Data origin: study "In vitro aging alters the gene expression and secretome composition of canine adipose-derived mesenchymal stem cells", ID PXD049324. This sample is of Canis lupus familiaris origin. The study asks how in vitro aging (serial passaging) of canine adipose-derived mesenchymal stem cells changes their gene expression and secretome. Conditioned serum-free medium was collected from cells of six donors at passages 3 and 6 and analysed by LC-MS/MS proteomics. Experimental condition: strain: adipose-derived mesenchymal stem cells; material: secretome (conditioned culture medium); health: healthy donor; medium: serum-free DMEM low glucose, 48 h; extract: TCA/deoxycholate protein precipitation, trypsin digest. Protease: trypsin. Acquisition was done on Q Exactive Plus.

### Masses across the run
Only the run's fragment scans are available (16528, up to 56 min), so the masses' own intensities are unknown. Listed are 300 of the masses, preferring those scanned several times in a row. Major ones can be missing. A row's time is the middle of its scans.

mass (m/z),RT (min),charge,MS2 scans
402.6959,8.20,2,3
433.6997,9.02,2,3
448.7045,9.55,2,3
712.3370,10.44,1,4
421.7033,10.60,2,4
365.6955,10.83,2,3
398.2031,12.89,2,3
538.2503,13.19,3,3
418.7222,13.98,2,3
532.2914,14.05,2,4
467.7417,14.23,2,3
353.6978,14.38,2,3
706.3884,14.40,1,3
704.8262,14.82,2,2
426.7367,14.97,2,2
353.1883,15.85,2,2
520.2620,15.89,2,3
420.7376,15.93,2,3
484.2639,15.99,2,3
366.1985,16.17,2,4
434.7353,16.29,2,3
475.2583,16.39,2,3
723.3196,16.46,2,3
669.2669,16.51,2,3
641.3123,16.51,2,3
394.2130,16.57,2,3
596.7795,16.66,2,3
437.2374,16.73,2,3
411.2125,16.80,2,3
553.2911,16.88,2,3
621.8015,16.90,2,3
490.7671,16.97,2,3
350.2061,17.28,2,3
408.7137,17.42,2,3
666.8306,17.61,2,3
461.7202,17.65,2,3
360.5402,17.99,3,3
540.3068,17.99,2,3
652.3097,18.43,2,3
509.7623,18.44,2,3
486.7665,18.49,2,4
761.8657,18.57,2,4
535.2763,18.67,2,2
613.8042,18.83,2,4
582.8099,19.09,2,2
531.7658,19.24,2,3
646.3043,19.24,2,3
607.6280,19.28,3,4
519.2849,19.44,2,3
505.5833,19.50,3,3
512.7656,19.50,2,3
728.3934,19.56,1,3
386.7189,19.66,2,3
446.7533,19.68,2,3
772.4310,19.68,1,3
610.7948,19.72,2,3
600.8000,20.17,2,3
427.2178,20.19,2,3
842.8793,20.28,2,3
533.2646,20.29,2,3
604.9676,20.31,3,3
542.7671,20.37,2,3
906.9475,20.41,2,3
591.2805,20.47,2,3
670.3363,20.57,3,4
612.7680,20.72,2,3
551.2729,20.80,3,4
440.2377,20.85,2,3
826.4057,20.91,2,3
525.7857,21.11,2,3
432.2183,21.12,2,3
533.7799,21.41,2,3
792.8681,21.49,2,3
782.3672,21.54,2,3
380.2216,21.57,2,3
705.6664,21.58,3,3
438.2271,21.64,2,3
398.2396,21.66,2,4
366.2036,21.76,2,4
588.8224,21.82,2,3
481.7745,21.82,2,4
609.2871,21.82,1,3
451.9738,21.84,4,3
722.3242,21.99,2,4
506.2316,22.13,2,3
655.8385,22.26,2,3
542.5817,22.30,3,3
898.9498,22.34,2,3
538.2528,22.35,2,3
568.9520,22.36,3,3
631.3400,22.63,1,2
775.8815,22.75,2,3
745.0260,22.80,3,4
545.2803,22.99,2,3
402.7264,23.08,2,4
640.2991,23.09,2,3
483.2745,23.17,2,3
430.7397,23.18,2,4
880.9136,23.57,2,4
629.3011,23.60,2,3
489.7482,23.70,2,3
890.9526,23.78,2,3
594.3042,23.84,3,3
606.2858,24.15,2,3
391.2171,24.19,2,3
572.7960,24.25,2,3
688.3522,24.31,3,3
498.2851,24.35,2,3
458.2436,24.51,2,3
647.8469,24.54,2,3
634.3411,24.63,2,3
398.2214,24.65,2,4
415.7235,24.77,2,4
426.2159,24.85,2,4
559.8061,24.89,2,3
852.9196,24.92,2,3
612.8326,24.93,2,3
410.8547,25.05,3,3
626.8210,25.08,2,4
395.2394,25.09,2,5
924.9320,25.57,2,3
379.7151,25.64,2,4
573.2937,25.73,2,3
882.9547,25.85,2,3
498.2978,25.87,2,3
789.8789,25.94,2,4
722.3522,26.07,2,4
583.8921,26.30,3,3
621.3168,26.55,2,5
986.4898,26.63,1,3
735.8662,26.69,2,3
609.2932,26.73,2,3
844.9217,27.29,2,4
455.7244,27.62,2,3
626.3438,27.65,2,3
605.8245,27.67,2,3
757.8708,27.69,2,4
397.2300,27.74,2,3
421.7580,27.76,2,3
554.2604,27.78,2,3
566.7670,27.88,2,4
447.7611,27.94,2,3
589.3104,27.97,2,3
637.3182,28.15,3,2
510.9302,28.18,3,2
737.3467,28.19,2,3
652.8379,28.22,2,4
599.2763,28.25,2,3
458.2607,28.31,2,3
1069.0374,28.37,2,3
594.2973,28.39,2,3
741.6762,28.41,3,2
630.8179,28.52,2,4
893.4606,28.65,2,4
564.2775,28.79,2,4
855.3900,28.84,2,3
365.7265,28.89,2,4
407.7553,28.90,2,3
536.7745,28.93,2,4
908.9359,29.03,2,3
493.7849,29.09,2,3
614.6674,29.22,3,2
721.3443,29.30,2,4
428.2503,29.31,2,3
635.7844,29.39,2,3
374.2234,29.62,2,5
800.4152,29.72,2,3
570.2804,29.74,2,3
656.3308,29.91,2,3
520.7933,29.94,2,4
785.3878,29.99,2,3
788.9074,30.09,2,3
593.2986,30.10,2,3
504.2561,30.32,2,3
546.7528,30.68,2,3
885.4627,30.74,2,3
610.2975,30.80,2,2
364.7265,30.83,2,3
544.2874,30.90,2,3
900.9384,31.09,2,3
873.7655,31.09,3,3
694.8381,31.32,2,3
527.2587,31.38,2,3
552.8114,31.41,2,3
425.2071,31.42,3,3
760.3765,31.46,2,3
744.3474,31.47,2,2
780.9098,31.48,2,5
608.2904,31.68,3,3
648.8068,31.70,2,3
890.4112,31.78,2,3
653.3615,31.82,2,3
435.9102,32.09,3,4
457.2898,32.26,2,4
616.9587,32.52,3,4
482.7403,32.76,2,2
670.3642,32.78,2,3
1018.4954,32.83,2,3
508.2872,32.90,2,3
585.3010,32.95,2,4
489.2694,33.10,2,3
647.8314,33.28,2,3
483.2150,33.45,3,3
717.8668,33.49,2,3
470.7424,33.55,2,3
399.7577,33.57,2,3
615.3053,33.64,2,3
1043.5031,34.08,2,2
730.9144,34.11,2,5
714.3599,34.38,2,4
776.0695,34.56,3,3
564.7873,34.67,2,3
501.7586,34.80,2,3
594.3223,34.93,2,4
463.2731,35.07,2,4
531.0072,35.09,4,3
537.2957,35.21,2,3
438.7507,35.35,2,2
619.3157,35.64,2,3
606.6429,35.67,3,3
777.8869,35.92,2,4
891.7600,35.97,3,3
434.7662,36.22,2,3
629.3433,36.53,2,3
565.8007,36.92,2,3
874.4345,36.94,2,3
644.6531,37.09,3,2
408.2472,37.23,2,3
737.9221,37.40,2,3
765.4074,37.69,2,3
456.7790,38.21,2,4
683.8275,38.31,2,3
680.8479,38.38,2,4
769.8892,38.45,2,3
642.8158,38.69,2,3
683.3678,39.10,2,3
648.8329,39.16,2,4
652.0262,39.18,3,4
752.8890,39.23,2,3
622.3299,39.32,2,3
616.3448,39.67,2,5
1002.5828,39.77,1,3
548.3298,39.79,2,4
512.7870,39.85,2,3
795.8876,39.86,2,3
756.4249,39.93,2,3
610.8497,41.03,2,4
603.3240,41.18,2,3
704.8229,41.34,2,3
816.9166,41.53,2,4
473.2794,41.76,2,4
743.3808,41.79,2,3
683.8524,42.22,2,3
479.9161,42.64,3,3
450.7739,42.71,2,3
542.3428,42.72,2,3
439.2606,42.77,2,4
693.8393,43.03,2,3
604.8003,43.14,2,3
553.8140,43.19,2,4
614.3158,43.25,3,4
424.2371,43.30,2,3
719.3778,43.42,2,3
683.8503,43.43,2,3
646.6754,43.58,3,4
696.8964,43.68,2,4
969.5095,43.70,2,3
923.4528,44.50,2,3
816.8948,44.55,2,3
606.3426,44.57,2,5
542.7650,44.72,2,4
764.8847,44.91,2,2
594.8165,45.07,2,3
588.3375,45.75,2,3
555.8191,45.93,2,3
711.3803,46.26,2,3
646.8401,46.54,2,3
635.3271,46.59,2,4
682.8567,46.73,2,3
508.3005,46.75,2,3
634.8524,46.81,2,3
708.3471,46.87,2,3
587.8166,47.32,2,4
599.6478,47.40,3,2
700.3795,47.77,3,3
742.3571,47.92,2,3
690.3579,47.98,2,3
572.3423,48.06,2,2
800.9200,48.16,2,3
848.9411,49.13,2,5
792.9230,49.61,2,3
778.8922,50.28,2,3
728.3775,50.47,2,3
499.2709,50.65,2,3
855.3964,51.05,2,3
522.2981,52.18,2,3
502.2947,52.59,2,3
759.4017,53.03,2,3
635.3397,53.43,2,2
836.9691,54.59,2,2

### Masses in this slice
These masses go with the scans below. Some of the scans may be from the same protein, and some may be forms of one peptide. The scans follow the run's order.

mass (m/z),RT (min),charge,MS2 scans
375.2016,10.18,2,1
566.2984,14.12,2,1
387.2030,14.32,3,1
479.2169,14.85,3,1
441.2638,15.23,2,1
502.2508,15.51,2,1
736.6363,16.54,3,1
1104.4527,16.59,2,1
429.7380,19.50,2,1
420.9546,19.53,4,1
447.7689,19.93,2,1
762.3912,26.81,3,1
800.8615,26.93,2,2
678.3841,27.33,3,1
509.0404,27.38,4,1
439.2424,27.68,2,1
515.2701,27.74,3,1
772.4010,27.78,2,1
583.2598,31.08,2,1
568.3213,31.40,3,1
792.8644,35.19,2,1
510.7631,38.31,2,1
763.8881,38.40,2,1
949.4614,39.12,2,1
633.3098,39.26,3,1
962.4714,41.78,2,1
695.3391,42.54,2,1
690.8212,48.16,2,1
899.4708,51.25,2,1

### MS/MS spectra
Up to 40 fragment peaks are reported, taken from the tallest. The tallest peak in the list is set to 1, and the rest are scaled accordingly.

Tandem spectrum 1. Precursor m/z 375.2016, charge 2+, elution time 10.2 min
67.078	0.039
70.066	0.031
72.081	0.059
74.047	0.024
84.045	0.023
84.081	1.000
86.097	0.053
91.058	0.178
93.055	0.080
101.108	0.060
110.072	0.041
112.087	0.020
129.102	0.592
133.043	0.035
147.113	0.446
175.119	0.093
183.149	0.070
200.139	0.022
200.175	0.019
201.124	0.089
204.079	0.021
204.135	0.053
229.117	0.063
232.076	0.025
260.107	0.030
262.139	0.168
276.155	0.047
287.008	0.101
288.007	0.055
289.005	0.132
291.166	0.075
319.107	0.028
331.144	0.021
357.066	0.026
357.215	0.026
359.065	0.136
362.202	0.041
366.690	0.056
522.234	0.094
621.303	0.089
Fragment ions: 147.113 y1 +K | 204.135 y2 +G | 291.166 y3 +S | 362.202 y4 +A | 522.234 y5 +C(cam) | 621.303 y6 +V | 129.102 y1-H2O | 101.108 a1 | 200.175 a2 | 366.690 precursor-NH3++ | 319.107 internal C(cam)AS | 331.144 internal VC(cam)A | 72.081 imm(V) | 84.081 imm(K-NH3) | 133.043 imm(C(cam))
Rank 1: KVC(cam)ASGK
Confidence: 95%

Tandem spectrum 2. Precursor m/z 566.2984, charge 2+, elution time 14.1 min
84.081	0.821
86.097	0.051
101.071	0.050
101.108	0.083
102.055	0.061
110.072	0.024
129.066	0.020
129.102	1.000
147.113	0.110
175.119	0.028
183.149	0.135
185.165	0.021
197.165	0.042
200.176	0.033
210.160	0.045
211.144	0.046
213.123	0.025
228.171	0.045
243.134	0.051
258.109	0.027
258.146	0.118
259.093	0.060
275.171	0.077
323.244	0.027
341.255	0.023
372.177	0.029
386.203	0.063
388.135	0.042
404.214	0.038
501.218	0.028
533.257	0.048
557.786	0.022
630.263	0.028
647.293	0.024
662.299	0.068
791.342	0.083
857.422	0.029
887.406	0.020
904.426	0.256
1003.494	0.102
Fragment ions: 147.113 y1 +K | 275.171 y2 +Q | 404.214 y3 +E | 533.257 y4 +E | 662.299 y5 +E | 791.342 y6 +E | 904.426 y7 +L | 1003.494 y8 +V | 228.171 b2 +KV | 341.255 b3 +L | 857.422 b7 | 129.102 y1-H2O | 258.146 y2-NH3 | 386.203 y3-H2O | 887.406 y7-NH3 | 210.160 b2-H2O | 211.144 b2-NH3 | 323.244 b3-H2O | 101.108 a1 | 200.176 a2 | 557.786 precursor-NH3++ | 372.177 internal LEE | 388.135 internal EEE | 501.218 internal LEEE | 84.081 imm(K-NH3) | 86.097 imm(L/I) | 101.071 imm(Q) | 102.055 imm(E)
Rank 1: KVLEEEEQK
Confidence: 99%

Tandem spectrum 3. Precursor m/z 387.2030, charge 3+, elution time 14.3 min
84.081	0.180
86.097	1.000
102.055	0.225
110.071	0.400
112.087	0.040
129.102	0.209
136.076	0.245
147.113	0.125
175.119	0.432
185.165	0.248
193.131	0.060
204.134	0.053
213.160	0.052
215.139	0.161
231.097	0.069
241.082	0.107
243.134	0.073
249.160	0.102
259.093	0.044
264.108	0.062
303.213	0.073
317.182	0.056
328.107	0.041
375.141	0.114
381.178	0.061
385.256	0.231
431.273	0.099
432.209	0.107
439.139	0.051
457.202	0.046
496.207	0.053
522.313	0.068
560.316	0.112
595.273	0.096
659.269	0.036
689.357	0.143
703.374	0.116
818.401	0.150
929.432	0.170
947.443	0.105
Fragment ions: 175.119 y1 +R | 303.213 y2 +K | 431.273 y3 +Q | 560.316 y4 +E | 689.357 y5 +E | 818.401 y6 +E | 947.443 y7 +E | 213.160 b2 +VL | 929.432 y7-H2O | 185.165 a2 | 215.139 internal LE-CO | 231.097 internal EE-CO | 241.082 internal EE-H2O | 243.134 internal LE | 259.093 internal EE | 84.081 imm(K-NH3) | 86.097 imm(L/I) | 102.055 imm(E) | 112.087 imm(R-NH3)
Rank 1: VLEEEEQKR
Confidence: 99%

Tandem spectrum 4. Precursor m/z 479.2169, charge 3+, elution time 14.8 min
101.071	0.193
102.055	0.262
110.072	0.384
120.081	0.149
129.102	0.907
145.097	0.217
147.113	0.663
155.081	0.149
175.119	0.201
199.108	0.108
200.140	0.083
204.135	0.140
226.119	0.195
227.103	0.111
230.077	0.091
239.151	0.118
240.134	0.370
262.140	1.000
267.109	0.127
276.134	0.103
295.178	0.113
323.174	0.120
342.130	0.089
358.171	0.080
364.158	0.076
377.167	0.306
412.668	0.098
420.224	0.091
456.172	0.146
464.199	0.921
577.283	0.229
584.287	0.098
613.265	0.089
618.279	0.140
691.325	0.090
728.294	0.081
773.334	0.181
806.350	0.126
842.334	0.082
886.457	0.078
Fragment ions: 147.113 y1 +K | 262.140 y2 +D | 377.167 y3 +D | 464.199 y4 +S | 577.283 y5 +L | 691.325 y6 +N | 806.350 y7 +D | 129.102 y1-H2O | 239.151 b2-H2O | 240.134 b2-NH3 | 120.081 b2-H2O++ | 613.265 b5-NH3 | 728.294 b6-NH3 | 364.158 b6-H2O++ | 842.334 b7-NH3 | 101.071 a1 | 199.108 internal PE-CO | 227.103 internal PE | 230.077 internal DN | 342.130 internal PED | 456.172 internal PEDN | 102.055 imm(E)
Rank 1: QKM(ox)PEDNLSDDK
Confidence: 99%

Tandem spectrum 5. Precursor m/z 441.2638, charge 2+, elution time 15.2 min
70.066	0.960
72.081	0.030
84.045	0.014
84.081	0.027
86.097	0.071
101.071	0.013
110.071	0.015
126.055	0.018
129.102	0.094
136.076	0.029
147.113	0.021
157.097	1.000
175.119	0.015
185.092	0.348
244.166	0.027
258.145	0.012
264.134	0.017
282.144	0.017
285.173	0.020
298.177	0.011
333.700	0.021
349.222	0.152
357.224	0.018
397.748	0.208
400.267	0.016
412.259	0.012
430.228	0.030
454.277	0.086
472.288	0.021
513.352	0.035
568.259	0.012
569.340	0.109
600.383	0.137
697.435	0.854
Fragment ions: 147.113 y1 +K | 244.166 y2 +P | 400.267 y3 +R | 513.352 y4 +L | 600.383 y5 +S | 697.435 y6 +P | 349.222 y6++ | 397.748 y7++ +P | 185.092 b2 +SP | 282.144 b3 +P | 129.102 y1-H2O | 264.134 b3-H2O | 157.097 a2 | 298.177 internal PSL | 357.224 internal SLR | 454.277 internal PSLR | 70.066 imm(P) | 84.081 imm(K-NH3) | 86.097 imm(L/I)
Rank 1: SPPSLRPK
Confidence: 99%

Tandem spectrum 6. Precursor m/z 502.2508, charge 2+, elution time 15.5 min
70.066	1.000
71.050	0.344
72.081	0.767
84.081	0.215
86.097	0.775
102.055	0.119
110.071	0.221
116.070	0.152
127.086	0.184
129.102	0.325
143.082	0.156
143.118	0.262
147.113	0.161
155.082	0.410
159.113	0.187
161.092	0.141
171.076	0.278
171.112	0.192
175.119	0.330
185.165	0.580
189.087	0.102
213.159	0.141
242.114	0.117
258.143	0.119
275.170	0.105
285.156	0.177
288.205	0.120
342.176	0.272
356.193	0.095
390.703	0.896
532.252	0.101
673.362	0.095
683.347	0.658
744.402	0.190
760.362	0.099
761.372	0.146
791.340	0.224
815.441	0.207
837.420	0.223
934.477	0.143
Fragment ions: 147.113 y1 +K | 275.170 y2 +Q | 791.340 y6 | 213.159 b2 +VL | 129.102 y1-H2O | 258.143 y2-NH3 | 185.165 a2 | 72.081 imm(V) | 84.081 imm(K-NH3) | 86.097 imm(L/I) | 102.055 imm(E)
Rank 1: VLEEEEQK
Confidence: 30%

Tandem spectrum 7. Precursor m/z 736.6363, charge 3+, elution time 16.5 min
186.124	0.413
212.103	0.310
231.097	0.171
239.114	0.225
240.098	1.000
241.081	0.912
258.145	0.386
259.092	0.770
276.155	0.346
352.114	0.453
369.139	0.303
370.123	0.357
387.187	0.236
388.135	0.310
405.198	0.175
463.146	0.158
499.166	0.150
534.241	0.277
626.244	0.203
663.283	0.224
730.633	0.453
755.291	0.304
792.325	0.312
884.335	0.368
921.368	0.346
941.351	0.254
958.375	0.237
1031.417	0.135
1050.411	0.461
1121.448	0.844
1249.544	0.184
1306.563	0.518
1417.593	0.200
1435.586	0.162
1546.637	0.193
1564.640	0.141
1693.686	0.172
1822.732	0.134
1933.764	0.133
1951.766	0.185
Fragment ions: 276.155 y2 +EK | 405.198 y3 +E | 534.241 y4 +E | 663.283 y5 +E | 792.325 y6 +E | 921.368 y7 +E | 1050.411 y8 +E | 1121.448 y9 +A | 1249.544 y10 +K | 1306.563 y11 +G | 1564.640 y13 +EE | 1693.686 y14 +E | 1822.732 y15 +E | 1951.766 y16 +E | 258.145 y2-H2O | 387.187 y3-H2O | 1417.593 y12-H2O | 1546.637 y13-H2O | 1933.764 y16-H2O | 239.114 b2-H2O | 240.098 b2-NH3 | 369.139 b3-NH3 | 626.244 b5-H2O | 755.291 b6-H2O | 941.351 b8-H2O | 730.633 precursor-H2O+++ | 186.124 internal GK | 231.097 internal EE-CO | 241.081 internal EE-H2O | 259.092 internal EE | 370.123 internal EEE-H2O | 388.135 internal EEE
Rank 1: QQEEEEEGKAEEEEEEEK
Confidence: 99%

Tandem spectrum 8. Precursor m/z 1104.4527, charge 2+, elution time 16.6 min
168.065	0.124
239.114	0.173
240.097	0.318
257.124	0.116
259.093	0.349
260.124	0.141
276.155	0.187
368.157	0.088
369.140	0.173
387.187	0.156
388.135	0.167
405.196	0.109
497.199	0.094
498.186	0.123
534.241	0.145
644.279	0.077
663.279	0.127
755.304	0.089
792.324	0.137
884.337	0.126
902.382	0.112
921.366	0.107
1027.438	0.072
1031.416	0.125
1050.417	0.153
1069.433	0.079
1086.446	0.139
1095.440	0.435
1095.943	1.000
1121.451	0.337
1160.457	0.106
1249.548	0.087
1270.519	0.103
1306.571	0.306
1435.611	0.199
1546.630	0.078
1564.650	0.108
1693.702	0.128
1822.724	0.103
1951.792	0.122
The same neutral mass as scan 7, in a different charge state and at about the same time. Recurring here: that scan's y8, y9, y10, y11, y13, y14, y15 and y16.
Fragment ions: 276.155 y2 +EK | 405.196 y3 +E | 534.241 y4 +E | 663.279 y5 +E | 792.324 y6 +E | 921.366 y7 +E | 1050.417 y8 +E | 1121.451 y9 +A | 1249.548 y10 +K | 1306.571 y11 +G | 1435.611 y12 +E | 1564.650 y13 +E | 1693.702 y14 +E | 1822.724 y15 +E | 1951.792 y16 +E | 257.124 b2 +QQ | 644.279 b11++ | 1031.416 b17++ | 387.187 y3-H2O | 1546.630 y13-H2O | 239.114 b2-H2O | 240.097 b2-NH3 | 368.157 b3-H2O | 369.140 b3-NH3 | 497.199 b4-H2O | 498.186 b4-NH3 | 884.337 b7-H2O | 1069.433 b9-H2O | 1270.519 b11-NH3 | 1095.440 precursor-H2O++ | 1095.943 precursor-NH3++ | 259.093 internal EE | 388.135 internal EEE
Rank 1: QQEEEEEGKAEEEEEEEK
Confidence: 99%

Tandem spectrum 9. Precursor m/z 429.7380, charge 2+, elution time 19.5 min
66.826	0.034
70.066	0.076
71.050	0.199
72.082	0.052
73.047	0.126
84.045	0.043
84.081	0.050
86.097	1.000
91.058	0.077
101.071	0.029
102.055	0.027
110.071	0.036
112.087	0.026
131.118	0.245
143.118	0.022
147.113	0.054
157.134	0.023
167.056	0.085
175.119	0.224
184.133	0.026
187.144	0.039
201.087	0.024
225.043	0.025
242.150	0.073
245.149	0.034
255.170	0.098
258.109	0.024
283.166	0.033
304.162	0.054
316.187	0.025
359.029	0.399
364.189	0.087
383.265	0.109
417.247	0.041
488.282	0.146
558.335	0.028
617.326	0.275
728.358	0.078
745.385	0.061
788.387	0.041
Fragment ions: 175.119 y1 +R | 304.162 y2 +E | 417.247 y3 +L | 488.282 y4 +A | 617.326 y5 +E | 745.385 y6 +Q | 242.150 b2 +LQ | 728.358 y6-NH3 | 364.189 y6-H2O++ | 201.087 internal EA | 258.109 internal QE | 84.045 imm(E-H2O) | 86.097 imm(L/I) | 101.071 imm(Q) | 102.055 imm(E) | 112.087 imm(R-NH3)
Rank 1: LQEALER
Confidence: 99%

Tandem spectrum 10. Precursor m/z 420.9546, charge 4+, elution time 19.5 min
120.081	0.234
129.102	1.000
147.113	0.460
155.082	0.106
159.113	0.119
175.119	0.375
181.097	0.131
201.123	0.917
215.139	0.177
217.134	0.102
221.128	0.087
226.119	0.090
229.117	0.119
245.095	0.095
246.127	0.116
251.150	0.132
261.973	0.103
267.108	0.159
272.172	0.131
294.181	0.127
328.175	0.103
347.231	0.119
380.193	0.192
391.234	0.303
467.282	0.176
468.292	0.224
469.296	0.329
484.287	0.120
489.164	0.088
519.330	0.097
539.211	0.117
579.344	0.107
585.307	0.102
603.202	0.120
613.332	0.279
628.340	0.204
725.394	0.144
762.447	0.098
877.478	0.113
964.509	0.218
Fragment ions: 147.113 y1 +K | 294.181 y2 +F | 391.234 y3 +P | 519.330 y4 +K | 762.447 y6 +DK | 877.478 y7 +D | 964.509 y8 +S | 245.095 b2 +M(ox)P | 489.164 b4 +ED | 603.202 b5 +N | 129.102 y1-H2O | 181.097 b2-CH4SO | 539.211 b5-CH4SO | 120.081 imm(F)
Rank 1: M(ox)PEDNLSDDKKPFK at M+1
Confidence: 80%
Could also be: MP(ox)EDNLSDDKKPFK at M+1 [15%]
Too few site-determining ions to place the modification firmly.

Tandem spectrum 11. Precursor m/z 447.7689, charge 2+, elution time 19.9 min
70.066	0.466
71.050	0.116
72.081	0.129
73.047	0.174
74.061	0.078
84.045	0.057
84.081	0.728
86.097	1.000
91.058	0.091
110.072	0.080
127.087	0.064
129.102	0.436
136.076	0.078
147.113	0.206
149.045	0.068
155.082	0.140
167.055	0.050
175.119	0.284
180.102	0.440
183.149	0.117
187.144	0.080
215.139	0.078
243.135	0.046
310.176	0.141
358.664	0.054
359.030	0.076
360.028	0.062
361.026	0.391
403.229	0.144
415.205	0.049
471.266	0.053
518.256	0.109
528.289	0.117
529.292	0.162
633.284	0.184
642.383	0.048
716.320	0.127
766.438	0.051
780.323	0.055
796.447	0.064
Fragment ions: 147.113 y1 +K | 310.176 y2 +Y | 766.438 y6 | 129.102 y1-H2O | 74.061 imm(T) | 84.045 imm(E-H2O) | 84.081 imm(K-NH3) | 86.097 imm(L/I) | 136.076 imm(Y)
Rank 1: KTIIEYK
Confidence: 95%

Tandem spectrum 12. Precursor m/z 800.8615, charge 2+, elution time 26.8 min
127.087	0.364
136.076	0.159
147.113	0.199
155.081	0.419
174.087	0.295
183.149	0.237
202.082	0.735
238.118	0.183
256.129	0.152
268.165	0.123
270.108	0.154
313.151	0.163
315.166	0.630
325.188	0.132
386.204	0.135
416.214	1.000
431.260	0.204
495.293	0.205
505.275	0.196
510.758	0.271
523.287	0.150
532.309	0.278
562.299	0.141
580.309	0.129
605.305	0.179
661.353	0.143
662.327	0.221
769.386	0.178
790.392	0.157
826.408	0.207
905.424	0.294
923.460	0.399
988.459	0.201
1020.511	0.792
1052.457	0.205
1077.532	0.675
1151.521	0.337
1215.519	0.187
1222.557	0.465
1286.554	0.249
Fragment ions: 147.113 y1 +K | 431.260 y4 +GNL | 532.309 y5 +T | 661.353 y6 +E | 790.392 y7 +E | 905.424 y8 +D | 1052.457 y9 +M(ox) | 1215.519 y10 +Y | 1286.554 y11 +A | 202.082 b2 +NS | 315.166 b3 +I | 386.204 b4 +A | 988.459 y9-CH4SO | 1151.521 y10-CH4SO | 1222.557 y11-CH4SO | 174.087 a2 | 136.076 imm(Y)
Rank 1: NSIAYM(ox)DEETGNLK
Confidence: 99%
Likely also present: GPTGPIGPPGPAGQPGDK (2+), giving 155.081 b2 | 256.129 b3 | 313.151 b4 | 416.214 y4 | 523.287 b6 | 580.309 b7 | 769.386 y8 | 826.408 y9 | 923.460 y10 | 1020.511 y11 | 1077.532 y12

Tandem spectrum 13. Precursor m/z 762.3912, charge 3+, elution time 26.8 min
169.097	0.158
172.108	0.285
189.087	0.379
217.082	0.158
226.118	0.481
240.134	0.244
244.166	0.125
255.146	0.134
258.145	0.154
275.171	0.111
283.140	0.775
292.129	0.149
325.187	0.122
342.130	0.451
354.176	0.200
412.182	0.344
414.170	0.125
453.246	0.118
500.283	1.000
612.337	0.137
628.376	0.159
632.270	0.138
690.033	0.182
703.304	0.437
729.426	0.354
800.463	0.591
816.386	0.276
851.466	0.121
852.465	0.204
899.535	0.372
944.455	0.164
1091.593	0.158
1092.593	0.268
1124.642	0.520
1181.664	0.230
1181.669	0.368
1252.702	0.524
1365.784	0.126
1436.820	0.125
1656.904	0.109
Fragment ions: 275.171 y2 +QK | 500.283 y4 +PQ | 628.376 y5 +K | 729.426 y6 +T | 800.463 y7 +A | 899.535 y8 +V | 1124.642 y10 +PQ | 1181.664 y11 +G | 1252.702 y12 +A | 1365.784 y13 +I | 1436.820 y14 +A | 1656.904 y16 +GY | 690.033 y20+++ | 217.082 b2 +SE | 258.145 y2-NH3 | 189.087 a2 | 226.118 internal PQ | 283.140 internal PGQ | 292.129 internal GYA | 325.187 internal PQV | 354.176 internal PQQ | 412.182 internal EPGQ | 632.270 internal PGQEGY
Rank 1: SEPGQEGYAIAGPQVATKPQQK at M+1
Confidence: 99%

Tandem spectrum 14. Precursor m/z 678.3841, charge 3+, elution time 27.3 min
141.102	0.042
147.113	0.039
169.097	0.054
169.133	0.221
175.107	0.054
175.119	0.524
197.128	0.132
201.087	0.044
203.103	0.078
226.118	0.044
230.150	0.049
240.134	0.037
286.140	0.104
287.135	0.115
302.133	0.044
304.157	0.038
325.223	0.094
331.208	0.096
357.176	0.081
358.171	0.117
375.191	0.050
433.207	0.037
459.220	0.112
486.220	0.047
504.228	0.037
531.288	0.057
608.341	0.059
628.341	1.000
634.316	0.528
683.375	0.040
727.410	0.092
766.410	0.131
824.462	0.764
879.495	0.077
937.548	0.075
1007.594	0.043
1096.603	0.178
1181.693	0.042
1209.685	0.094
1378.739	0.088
Fragment ions: 175.119 y1 +R | 331.208 y3 +GV | 531.288 y5 +AE | 628.341 y6 +P | 727.410 y7 +V | 824.462 y8 +P | 937.548 y9 +L | 1378.739 y14 | 203.103 b2 +TT | 1096.603 b11 | 1209.685 b12 +L | 175.107 a2 | 1181.693 a12 | 141.102 internal PA-CO | 169.097 internal PA | 169.133 internal PV-CO | 197.128 internal PV | 201.087 internal AE | 230.150 internal TK | 240.134 internal PAA | 286.140 internal EGV | 325.223 internal KPV | 357.176 internal AEGV
Rank 1: TTKPVKPAASDLPVPAEGVR
Confidence: 90%

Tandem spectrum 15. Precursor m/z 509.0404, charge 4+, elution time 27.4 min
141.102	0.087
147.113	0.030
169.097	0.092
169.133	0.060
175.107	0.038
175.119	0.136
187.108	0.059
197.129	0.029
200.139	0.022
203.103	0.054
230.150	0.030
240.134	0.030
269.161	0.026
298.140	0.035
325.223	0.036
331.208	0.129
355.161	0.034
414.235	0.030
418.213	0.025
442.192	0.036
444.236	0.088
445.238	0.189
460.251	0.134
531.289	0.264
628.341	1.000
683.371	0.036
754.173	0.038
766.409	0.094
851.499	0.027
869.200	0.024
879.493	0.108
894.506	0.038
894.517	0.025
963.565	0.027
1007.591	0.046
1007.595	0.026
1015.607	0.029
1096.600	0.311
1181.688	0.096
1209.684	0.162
Same neutral mass as scan 14, in a different charge state and at about the same time. Shared peaks include scan 14's b2, b11, b12, y1, y3, y5 and y6.
Fragment ions: 175.119 y1 +R | 331.208 y3 +GV | 460.251 y4 +E | 531.289 y5 +A | 628.341 y6 +P | 203.103 b2 +TT | 1096.600 b11 | 1209.684 b12 +L | 963.565 b10-H2O | 175.107 a2 | 1181.688 a12 | 141.102 internal PA-CO | 169.097 internal PA | 169.133 internal PV-CO | 197.129 internal PV | 230.150 internal TK | 240.134 internal PAA | 298.140 internal PAE | 325.223 internal KPV | 355.161 internal PAEG | 442.192 internal PAASD
Rank 1: TTKPVKPAASDLPVPAEGVR
Confidence: 90%

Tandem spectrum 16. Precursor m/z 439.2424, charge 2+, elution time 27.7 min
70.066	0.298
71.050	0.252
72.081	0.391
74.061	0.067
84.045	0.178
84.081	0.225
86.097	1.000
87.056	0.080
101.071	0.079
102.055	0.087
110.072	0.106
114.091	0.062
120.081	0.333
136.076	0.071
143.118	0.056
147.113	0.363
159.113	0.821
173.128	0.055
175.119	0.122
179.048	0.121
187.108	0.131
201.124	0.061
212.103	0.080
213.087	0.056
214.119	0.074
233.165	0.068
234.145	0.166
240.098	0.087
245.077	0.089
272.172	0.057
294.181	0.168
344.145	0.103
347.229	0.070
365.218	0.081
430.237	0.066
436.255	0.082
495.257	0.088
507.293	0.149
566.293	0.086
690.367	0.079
Fragment ions: 147.113 y1 +K | 294.181 y2 +F | 365.218 y3 +A | 436.255 y4 +A | 507.293 y5 +A | 240.098 b2-H2O | 495.257 b5-H2O | 566.293 b6-H2O | 101.071 a1 | 430.237 precursor-H2O++ | 214.119 internal AAA | 84.045 imm(E-H2O) | 84.081 imm(K-NH3) | 86.097 imm(L/I) | 102.055 imm(E) | 120.081 imm(F)
Rank 1: QEIAAAFK
Confidence: 99%

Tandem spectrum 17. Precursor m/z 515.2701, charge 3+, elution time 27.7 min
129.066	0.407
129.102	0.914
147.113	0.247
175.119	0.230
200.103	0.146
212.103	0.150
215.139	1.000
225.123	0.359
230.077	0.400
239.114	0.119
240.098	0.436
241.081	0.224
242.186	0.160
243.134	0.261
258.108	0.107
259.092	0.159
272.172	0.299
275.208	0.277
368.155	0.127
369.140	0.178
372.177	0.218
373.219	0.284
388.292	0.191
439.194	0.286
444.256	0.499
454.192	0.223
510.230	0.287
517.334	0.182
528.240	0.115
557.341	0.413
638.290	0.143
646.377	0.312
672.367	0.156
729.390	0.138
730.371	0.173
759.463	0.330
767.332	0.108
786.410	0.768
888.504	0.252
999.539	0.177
Fragment ions: 147.113 y1 +K | 275.208 y2 +K | 388.292 y3 +L | 517.334 y4 +E | 646.377 y5 +E | 759.463 y6 +L | 888.504 y7 +E | 528.240 b5 | 129.102 y1-H2O | 999.539 y8-NH3 | 239.114 b2-H2O | 240.098 b2-NH3 | 368.155 b3-H2O | 369.140 b3-NH3 | 439.194 b4-H2O | 510.230 b5-H2O | 638.290 b6-H2O | 767.332 b7-H2O | 372.177 internal ELE
Rank 1: QQEAAQELEELKK
Confidence: 99%

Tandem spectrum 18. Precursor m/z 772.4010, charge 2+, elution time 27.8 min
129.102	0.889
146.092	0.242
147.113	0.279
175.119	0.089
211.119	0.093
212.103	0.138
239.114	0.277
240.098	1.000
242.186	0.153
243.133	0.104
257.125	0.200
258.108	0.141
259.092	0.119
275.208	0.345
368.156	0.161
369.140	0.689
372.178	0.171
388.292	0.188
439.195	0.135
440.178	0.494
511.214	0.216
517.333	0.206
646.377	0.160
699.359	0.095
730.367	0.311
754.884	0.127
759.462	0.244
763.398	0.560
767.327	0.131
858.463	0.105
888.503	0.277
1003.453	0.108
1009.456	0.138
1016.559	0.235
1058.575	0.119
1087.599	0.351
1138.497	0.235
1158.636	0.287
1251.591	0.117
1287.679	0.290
The same neutral mass as scan 17, in a different charge state and at about the same time. The peaks in common include scan 17's y1, y2, y3, y4, y5, y6 and y7.
Fragment ions: 147.113 y1 +K | 275.208 y2 +K | 388.292 y3 +L | 517.333 y4 +E | 646.377 y5 +E | 759.462 y6 +L | 888.503 y7 +E | 1016.559 y8 +Q | 1087.599 y9 +A | 1158.636 y10 +A | 1287.679 y11 +E | 257.125 b2 +QQ | 129.102 y1-H2O | 239.114 b2-H2O | 240.098 b2-NH3 | 368.156 b3-H2O | 369.140 b3-NH3 | 439.195 b4-H2O | 440.178 b4-NH3 | 511.214 b5-NH3 | 767.327 b7-H2O | 1009.456 b9-H2O | 1138.497 b10-H2O | 1251.591 b11-H2O | 763.398 precursor-H2O++ | 242.186 internal LK | 243.133 internal EL | 258.108 internal QE | 259.092 internal EE | 372.178 internal ELE
Rank 1: QQEAAQELEELKK
Confidence: 99%

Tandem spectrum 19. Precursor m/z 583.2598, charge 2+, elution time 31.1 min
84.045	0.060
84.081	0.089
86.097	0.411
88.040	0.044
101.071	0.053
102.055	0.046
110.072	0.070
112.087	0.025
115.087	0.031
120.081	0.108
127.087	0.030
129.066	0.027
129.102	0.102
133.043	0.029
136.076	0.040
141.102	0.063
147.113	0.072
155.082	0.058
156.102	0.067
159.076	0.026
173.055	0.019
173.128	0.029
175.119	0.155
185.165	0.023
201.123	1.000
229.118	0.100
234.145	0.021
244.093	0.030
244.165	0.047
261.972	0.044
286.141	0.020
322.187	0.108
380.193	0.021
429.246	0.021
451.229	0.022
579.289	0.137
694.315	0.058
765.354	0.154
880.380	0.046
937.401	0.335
Fragment ions: 175.119 y1 +R | 322.187 y2 +F | 451.229 y3 +E | 579.289 y4 +Q | 694.315 y5 +D | 765.354 y6 +A | 880.380 y7 +D | 937.401 y8 +G | 229.118 b2 +DI | 286.141 b3 +G | 88.040 a1 | 201.123 a2 | 173.055 internal GD | 244.093 internal DQ | 84.045 imm(E-H2O) | 86.097 imm(L/I) | 101.071 imm(Q) | 102.055 imm(E) | 112.087 imm(R-NH3) | 120.081 imm(F)
Rank 1: DIGDADQEFR
Confidence: 99%

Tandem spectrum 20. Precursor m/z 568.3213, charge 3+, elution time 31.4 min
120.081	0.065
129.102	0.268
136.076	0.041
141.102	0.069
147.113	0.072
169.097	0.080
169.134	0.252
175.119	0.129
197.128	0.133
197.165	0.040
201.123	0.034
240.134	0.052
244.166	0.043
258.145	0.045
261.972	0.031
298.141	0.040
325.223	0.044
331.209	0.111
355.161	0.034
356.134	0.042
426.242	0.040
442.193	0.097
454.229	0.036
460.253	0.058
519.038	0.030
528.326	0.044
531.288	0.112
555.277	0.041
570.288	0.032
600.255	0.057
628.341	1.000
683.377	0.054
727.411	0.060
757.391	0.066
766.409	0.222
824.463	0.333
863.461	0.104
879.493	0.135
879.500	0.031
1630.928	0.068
Against scan 14, this peptide measures about 330.19 Da lighter. Recurring here: scan 14's y1, y3, y5, y6, y7 and y8. Shifted by that mass: scan 14's b11 to 766.409 (b8 here), b12 to 879.493 (b9 here).
Fragment ions: 175.119 y1 +R | 331.209 y3 +GV | 460.253 y4 +E | 531.288 y5 +A | 628.341 y6 +P | 727.411 y7 +V | 824.463 y8 +P | 197.128 b2 +PV | 325.223 b3 +K | 766.409 b8 | 879.493 b9 +L | 169.134 a2 | 141.102 internal PA-CO | 169.097 internal PA | 240.134 internal PAA | 298.141 internal PAE | 355.161 internal PAEG | 442.193 internal PAASD | 454.229 internal PAEGV | 555.277 internal PAASDL
Rank 1: PVKPAASDLPVPAEGVR
Confidence: 99%

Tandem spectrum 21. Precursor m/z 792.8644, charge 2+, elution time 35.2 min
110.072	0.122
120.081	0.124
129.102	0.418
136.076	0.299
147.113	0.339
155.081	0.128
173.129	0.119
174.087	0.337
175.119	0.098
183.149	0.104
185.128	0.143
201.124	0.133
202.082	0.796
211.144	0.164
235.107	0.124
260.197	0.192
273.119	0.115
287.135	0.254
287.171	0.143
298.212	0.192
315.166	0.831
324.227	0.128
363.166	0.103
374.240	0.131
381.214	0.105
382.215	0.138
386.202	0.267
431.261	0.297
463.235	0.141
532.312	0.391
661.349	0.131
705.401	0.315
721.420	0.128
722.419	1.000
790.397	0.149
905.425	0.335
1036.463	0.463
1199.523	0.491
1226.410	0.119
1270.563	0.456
Relative to scan 12, the neutral mass is about 15.99 Da lighter. The peaks in common include that scan's b3, b4, y1, y4, y5, y6, y7 and y8. Moved by the same mass: scan 12's y9 to 1036.463, y10 to 1199.523, y11 to 1270.563.
Fragment ions: 147.113 y1 +K | 260.197 y2 +L | 374.240 y3 +N | 431.261 y4 +G | 532.312 y5 +T | 661.349 y6 +E | 790.397 y7 +E | 905.425 y8 +D | 1036.463 y9 +M | 1199.523 y10 +Y | 1270.563 y11 +A | 202.082 b2 +NS | 315.166 b3 +I | 386.202 b4 +A | 129.102 y1-H2O | 174.087 a2 | 287.171 a3 | 173.129 internal SI-CO | 185.128 internal IA | 201.124 internal SI | 235.107 internal AY | 273.119 internal TGN | 136.076 imm(Y)
Rank 1: NSIAYMDEETGNLK
Confidence: 99%

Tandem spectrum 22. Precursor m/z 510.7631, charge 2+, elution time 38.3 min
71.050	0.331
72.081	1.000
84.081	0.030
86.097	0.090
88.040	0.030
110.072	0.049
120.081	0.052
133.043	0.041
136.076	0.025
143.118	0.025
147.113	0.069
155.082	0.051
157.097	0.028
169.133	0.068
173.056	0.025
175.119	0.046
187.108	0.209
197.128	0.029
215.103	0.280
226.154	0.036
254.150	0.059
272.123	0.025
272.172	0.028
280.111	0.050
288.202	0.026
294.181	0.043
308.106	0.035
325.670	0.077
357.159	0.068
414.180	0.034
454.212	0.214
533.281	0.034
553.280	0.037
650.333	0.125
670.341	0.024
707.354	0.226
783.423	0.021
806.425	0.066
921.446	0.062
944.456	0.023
Fragment ions: 147.113 y1 +K | 294.181 y2 +F | 454.212 y3 +C(cam) | 553.280 y4 +V | 650.333 y5 +P | 325.670 y5++ | 707.354 y6 +G | 806.425 y7 +V | 921.446 y8 +D | 215.103 b2 +VD | 187.108 a2 | 155.082 internal GP | 157.097 internal VG | 169.133 internal PV-CO | 197.128 internal PV | 254.150 internal VGP | 272.123 internal DVG | 280.111 internal C(cam)F-CO | 308.106 internal C(cam)F | 357.159 internal PVC(cam) | 414.180 internal GPVC(cam) | 72.081 imm(V) | 84.081 imm(K-NH3) | 88.040 imm(D) | 120.081 imm(F) | 133.043 imm(C(cam))
Rank 1: VDVGPVC(cam)FK
Confidence: 99%

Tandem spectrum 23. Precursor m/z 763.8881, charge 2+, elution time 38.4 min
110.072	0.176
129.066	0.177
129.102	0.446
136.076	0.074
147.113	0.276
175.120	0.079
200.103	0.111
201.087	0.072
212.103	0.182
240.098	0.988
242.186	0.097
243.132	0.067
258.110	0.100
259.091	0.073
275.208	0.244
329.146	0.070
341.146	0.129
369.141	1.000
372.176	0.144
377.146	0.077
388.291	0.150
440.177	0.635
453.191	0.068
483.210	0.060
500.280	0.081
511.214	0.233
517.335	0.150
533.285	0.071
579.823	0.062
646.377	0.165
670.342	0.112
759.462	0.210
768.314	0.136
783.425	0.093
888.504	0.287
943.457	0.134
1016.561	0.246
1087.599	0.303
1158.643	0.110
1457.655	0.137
Relative to scan 18, the neutral mass is about 17.03 Da lighter. Recurring here: scan 18's y3, y4, y5, y6, y7, y8, y9 and y10. Moved by the same mass: scan 18's b2 to 240.098.
Fragment ions: 147.113 y1 +K | 275.208 y2 +K | 388.291 y3 +L | 517.335 y4 +E | 646.377 y5 +E | 759.462 y6 +L | 888.504 y7 +E | 1016.561 y8 +Q | 1087.599 y9 +A | 1158.643 y10 +A | 579.823 y10++ | 240.098 b2 +(pyro)-QQ | 369.141 b3 +E | 440.177 b4 +A | 511.214 b5 +A | 768.314 b7 +QE | 129.102 y1-H2O | 212.103 a2 | 341.146 a3 | 200.103 internal AQ | 201.087 internal EA | 242.186 internal LK | 243.132 internal EL | 258.110 internal QE | 259.091 internal EE | 329.146 internal QEA | 372.176 internal ELE
Rank 1: (pyro)-QQEAAQELEELKK
Confidence: 99%

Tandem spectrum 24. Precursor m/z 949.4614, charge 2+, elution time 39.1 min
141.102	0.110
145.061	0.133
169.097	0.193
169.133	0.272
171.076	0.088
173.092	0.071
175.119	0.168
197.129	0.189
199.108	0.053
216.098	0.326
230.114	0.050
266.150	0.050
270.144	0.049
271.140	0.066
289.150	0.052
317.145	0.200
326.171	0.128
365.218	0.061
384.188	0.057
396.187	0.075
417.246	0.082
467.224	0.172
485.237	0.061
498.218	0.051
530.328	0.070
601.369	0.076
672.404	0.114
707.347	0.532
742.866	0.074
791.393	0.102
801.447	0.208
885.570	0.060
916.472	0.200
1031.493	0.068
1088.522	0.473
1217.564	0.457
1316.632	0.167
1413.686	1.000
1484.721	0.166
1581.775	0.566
Fragment ions: 175.119 y1 +R | 417.246 y3 +LE | 530.328 y4 +L | 601.369 y5 +A | 672.404 y6 +A | 801.447 y7 +E | 916.472 y8 +D | 1031.493 y9 +D | 1088.522 y10 +G | 1217.564 y11 +E | 1316.632 y12 +V | 1413.686 y13 +P | 707.347 y13++ | 1484.721 y14 +A | 742.866 y14++ | 1581.775 y15 +P | 791.393 y15++ | 145.061 b2 +SG | 216.098 b3 +A | 317.145 b4 +T | 485.237 b6 +PA | 396.187 b5-H2O | 467.224 b6-H2O | 289.150 a4 | 141.102 internal PA-CO | 169.097 internal PA | 169.133 internal PV-CO | 173.092 internal AT | 197.129 internal PV | 199.108 internal TP | 230.114 internal GAT | 266.150 internal PAP | 270.144 internal ATP | 326.171 internal PVE | 365.218 internal PAPV | 498.218 internal PVEGD
Rank 1: SGATPAPVEGDDEAALLER
Confidence: 99%

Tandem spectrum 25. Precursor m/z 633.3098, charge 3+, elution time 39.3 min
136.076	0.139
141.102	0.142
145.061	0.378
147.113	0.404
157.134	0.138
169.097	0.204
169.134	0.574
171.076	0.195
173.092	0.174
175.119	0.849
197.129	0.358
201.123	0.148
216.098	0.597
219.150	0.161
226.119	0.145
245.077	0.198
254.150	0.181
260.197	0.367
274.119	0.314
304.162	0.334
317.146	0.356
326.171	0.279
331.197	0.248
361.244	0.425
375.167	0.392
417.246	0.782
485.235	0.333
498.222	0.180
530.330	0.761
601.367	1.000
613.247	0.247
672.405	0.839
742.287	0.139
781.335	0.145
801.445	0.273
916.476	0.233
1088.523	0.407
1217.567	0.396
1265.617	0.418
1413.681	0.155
The same neutral mass as scan 24, at another charge and at about the same time. Recurring here: that scan's y4, y5, y6, y7, y8, y10, y11 and y13.
Fragment ions: 175.119 y1 +R | 304.162 y2 +E | 417.246 y3 +L | 530.330 y4 +L | 601.367 y5 +A | 672.405 y6 +A | 801.445 y7 +E | 916.476 y8 +D | 1088.523 y10 +GD | 1217.567 y11 +E | 1413.681 y13 +PV | 145.061 b2 +SG | 216.098 b3 +A | 317.146 b4 +T | 485.235 b6 +PA | 141.102 internal PA-CO | 169.097 internal PA | 169.134 internal PV-CO | 173.092 internal AT | 197.129 internal PV | 245.077 internal DE | 326.171 internal PVE | 498.222 internal PVEGD | 613.247 internal PVEGDD
Rank 1: SGATPAPVEGDDEAALLER
Confidence: 99%

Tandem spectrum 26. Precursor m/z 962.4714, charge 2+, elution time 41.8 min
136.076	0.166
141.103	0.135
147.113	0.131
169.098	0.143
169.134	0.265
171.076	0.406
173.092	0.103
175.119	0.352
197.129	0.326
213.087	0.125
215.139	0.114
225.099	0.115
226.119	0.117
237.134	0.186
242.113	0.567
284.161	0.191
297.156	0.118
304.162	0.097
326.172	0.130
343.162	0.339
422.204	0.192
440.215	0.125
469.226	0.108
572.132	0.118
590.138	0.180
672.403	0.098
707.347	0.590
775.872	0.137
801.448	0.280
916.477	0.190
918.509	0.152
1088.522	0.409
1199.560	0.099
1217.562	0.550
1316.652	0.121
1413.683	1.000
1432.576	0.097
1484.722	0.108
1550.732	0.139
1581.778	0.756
Compared with scan 24, this peptide measures about 26.02 Da heavier. The peaks in common include scan 24's y7, y8, y10, y11, y13, y13++, y14 and y15. Moved by the same mass: scan 24's b2 to 171.076, b3 to 242.113, b4 to 343.162.
Fragment ions: 175.119 y1 +R | 304.162 y2 +E | 672.403 y6 | 801.448 y7 +E | 916.477 y8 +D | 1088.522 y10 +GD | 1217.562 y11 +E | 1413.683 y13 +PV | 707.347 y13++ | 1484.722 y14 +A | 1581.778 y15 +P | 171.076 b2 +(+26)-SG | 242.113 b3 +A | 343.162 b4 +T | 440.215 b5 +P | 1199.560 y11-H2O | 422.204 b5-H2O | 141.103 internal PA-CO | 169.098 internal PA | 169.134 internal PV-CO | 173.092 internal AT | 197.129 internal PV | 326.172 internal PVE
Rank 1: (+26)-SGATPAPVEGDDEAALLER
Confidence: 80%

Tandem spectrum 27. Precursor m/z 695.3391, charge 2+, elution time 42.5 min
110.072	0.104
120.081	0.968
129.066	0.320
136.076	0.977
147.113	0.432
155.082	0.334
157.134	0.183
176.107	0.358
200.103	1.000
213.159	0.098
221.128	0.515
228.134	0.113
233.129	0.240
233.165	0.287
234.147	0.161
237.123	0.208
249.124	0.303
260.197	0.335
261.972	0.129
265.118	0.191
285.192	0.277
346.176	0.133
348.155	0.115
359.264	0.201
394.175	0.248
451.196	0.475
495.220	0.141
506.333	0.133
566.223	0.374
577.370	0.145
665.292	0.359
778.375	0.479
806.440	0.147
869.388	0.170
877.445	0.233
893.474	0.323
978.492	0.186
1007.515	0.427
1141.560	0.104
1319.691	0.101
Fragment ions: 147.113 y1 +K | 234.147 y2 +S | 394.175 y3 +C(cam) | 451.196 y4 +G | 566.223 y5 +D | 665.292 y6 +V | 778.375 y7 +L | 877.445 y8 +V | 978.492 y9 +T | 1141.560 y10 +Y | 249.124 b2 +FT | 495.220 b4-H2O | 806.440 b7-H2O | 221.128 a2 | 213.159 internal VL | 237.123 internal TY-CO | 265.118 internal TY | 120.081 imm(F) | 136.076 imm(Y)
Rank 1: FTYTVLVDGC(cam)SK
Confidence: 99%

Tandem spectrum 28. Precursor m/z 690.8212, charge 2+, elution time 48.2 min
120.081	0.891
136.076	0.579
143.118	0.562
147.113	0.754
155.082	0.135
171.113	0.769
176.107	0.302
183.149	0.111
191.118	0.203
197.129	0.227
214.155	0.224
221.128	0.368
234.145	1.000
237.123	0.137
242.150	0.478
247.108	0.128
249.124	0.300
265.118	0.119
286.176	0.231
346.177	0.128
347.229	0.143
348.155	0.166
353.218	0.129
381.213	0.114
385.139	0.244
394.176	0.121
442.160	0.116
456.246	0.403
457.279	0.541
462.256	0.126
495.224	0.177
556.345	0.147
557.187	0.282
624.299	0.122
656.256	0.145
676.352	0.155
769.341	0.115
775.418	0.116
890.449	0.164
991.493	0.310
Compared with scan 27, the neutral mass is about 9.04 Da lighter. Shared peaks include that scan's b2, y1 and y2. Moved by the same mass: scan 27's y3 to 385.139, y4 to 442.160, y5 to 557.187, y6 to 656.256, y7 to 769.341.
Fragment ions: 147.113 y1 +K | 234.145 y2 +S | 385.139 y3 +C(triox) | 442.160 y4 +G | 557.187 y5 +D | 656.256 y6 +V | 769.341 y7 +L | 249.124 b2 +FT | 394.176 b3-H2O | 495.224 b4-H2O | 221.128 a2 | 237.123 internal TY-CO | 247.108 internal TY-H2O | 265.118 internal TY | 120.081 imm(F) | 136.076 imm(Y)
Rank 1: FTYTVLVDGC(triox)SK
Confidence: 90%

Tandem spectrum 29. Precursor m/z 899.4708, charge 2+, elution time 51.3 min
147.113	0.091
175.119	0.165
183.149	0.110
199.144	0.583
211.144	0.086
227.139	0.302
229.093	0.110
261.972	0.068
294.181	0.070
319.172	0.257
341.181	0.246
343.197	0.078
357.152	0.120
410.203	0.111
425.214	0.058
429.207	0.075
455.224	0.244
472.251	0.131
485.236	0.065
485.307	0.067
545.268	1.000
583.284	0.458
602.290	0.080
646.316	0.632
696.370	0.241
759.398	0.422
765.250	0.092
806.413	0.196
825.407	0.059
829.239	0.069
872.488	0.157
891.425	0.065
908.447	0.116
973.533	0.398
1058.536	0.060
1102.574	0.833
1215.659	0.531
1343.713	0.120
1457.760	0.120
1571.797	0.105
Fragment ions: 175.119 y1 +R | 319.172 y3 +GS | 545.268 y5 +PE | 646.316 y6 +T | 759.398 y7 +L | 872.488 y8 +L | 973.533 y9 +T | 1102.574 y10 +E | 1215.659 y11 +I | 1343.713 y12 +Q | 1457.760 y13 +N | 1571.797 y14 +N | 227.139 b2 +(+26)-SL | 341.181 b3 +N | 455.224 b4 +N | 583.284 b5 +Q | 696.370 b6 +I | 825.407 b7 +E | 908.447 b8-H2O | 199.144 a2 | 229.093 internal NN | 357.152 internal NNQ | 485.236 internal NQIE
Rank 1: (+26)-SLNNQIETLLTPEGSR
Confidence: 85%

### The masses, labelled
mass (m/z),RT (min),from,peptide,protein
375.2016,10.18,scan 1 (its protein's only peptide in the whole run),KVC(cam)ASGK,PPP2R2A (rests on one peptide)
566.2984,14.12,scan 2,KVLEEEEQK,Caldesmon 1 (A0A8C0MLZ0)
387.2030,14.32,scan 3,VLEEEEQKR,Caldesmon 1 (A0A8C0MLZ0)
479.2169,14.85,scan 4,QKM(ox)PEDNLSDDK,Caldesmon 1 (A0A8C0MLZ0)
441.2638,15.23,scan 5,SPPSLRPK,COL1A2
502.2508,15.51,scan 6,VLEEEEQK (only a guess),"Caldesmon 1 (A0A8C0MLZ0), if the peptide is right"
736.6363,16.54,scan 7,QQEEEEEGKAEEEEEEEK,Caldesmon 1 (A0A8C0MLZ0)
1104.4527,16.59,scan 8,QQEEEEEGKAEEEEEEEK,Caldesmon 1 (A0A8C0MLZ0)
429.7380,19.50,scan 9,LQEALER,Caldesmon 1 (A0A8C0MLZ0)
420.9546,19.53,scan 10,M(ox)PEDNLSDDKKPFK at M+1 (site uncertain),Caldesmon 1 (A0A8C0MLZ0)
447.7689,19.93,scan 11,KTIIEYK,COL1A2
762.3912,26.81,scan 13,SEPGQEGYAIAGPQVATKPQQK at M+1,Caldesmon 1 (A0A8C0MLZ0)
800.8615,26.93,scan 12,NSIAYM(ox)DEETGNLK,COL1A2
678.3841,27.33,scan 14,TTKPVKPAASDLPVPAEGVR,Caldesmon 1 (A0A8C0MLZ0)
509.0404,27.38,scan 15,TTKPVKPAASDLPVPAEGVR,Caldesmon 1 (A0A8C0MLZ0)
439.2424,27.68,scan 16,QEIAAAFK,Annexin (A0A8C0SRS2)
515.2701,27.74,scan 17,QQEAAQELEELKK,Caldesmon 1 (A0A8C0MLZ0)
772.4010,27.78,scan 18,QQEAAQELEELKK,Caldesmon 1 (A0A8C0MLZ0)
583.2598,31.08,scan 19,DIGDADQEFR,COL1A2
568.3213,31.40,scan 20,PVKPAASDLPVPAEGVR,Caldesmon 1 (A0A8C0MLZ0)
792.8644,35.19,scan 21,NSIAYMDEETGNLK,COL1A2
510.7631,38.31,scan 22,VDVGPVC(cam)FK,COL1A2
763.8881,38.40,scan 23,(pyro)-QQEAAQELEELKK,Caldesmon 1 (A0A8C0MLZ0)
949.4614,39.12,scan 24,SGATPAPVEGDDEAALLER,Caldesmon 1 (A0A8C0MLZ0)
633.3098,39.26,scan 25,SGATPAPVEGDDEAALLER,Caldesmon 1 (A0A8C0MLZ0)
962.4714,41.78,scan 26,(+26)-SGATPAPVEGDDEAALLER (uncertain),"Caldesmon 1 (A0A8C0MLZ0), if the peptide is right"
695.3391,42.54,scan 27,FTYTVLVDGC(cam)SK,COL1A2
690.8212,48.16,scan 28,FTYTVLVDGC(triox)SK,COL1A2
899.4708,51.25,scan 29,(+26)-SLNNQIETLLTPEGSR,COL1A2

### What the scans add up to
- Scans 2, 3, 4, 7, 8, 9, 10, 13, 14, 15, 17, 18, 20, 23, 24 and 25: 11 peptides of Caldesmon 1 (A0A8C0MLZ0). These scans cover residues 75-93, 105-111, 149-170, 180-197, 303-315, 322-331, 365-380 and 435-454 of its 537 residues. Scans 6 and 26 may belong here too.
- Scans 5, 11, 12, 19, 21, 22, 27, 28 and 29: 7 peptides of Collagen alpha-2(I) chain (COL1A2, O46392). These scans cover residues 1124-1131, 1141-1156, 1274-1287, 1308-1319, 1326-1332 and 1348-1366 of its 1366 residues.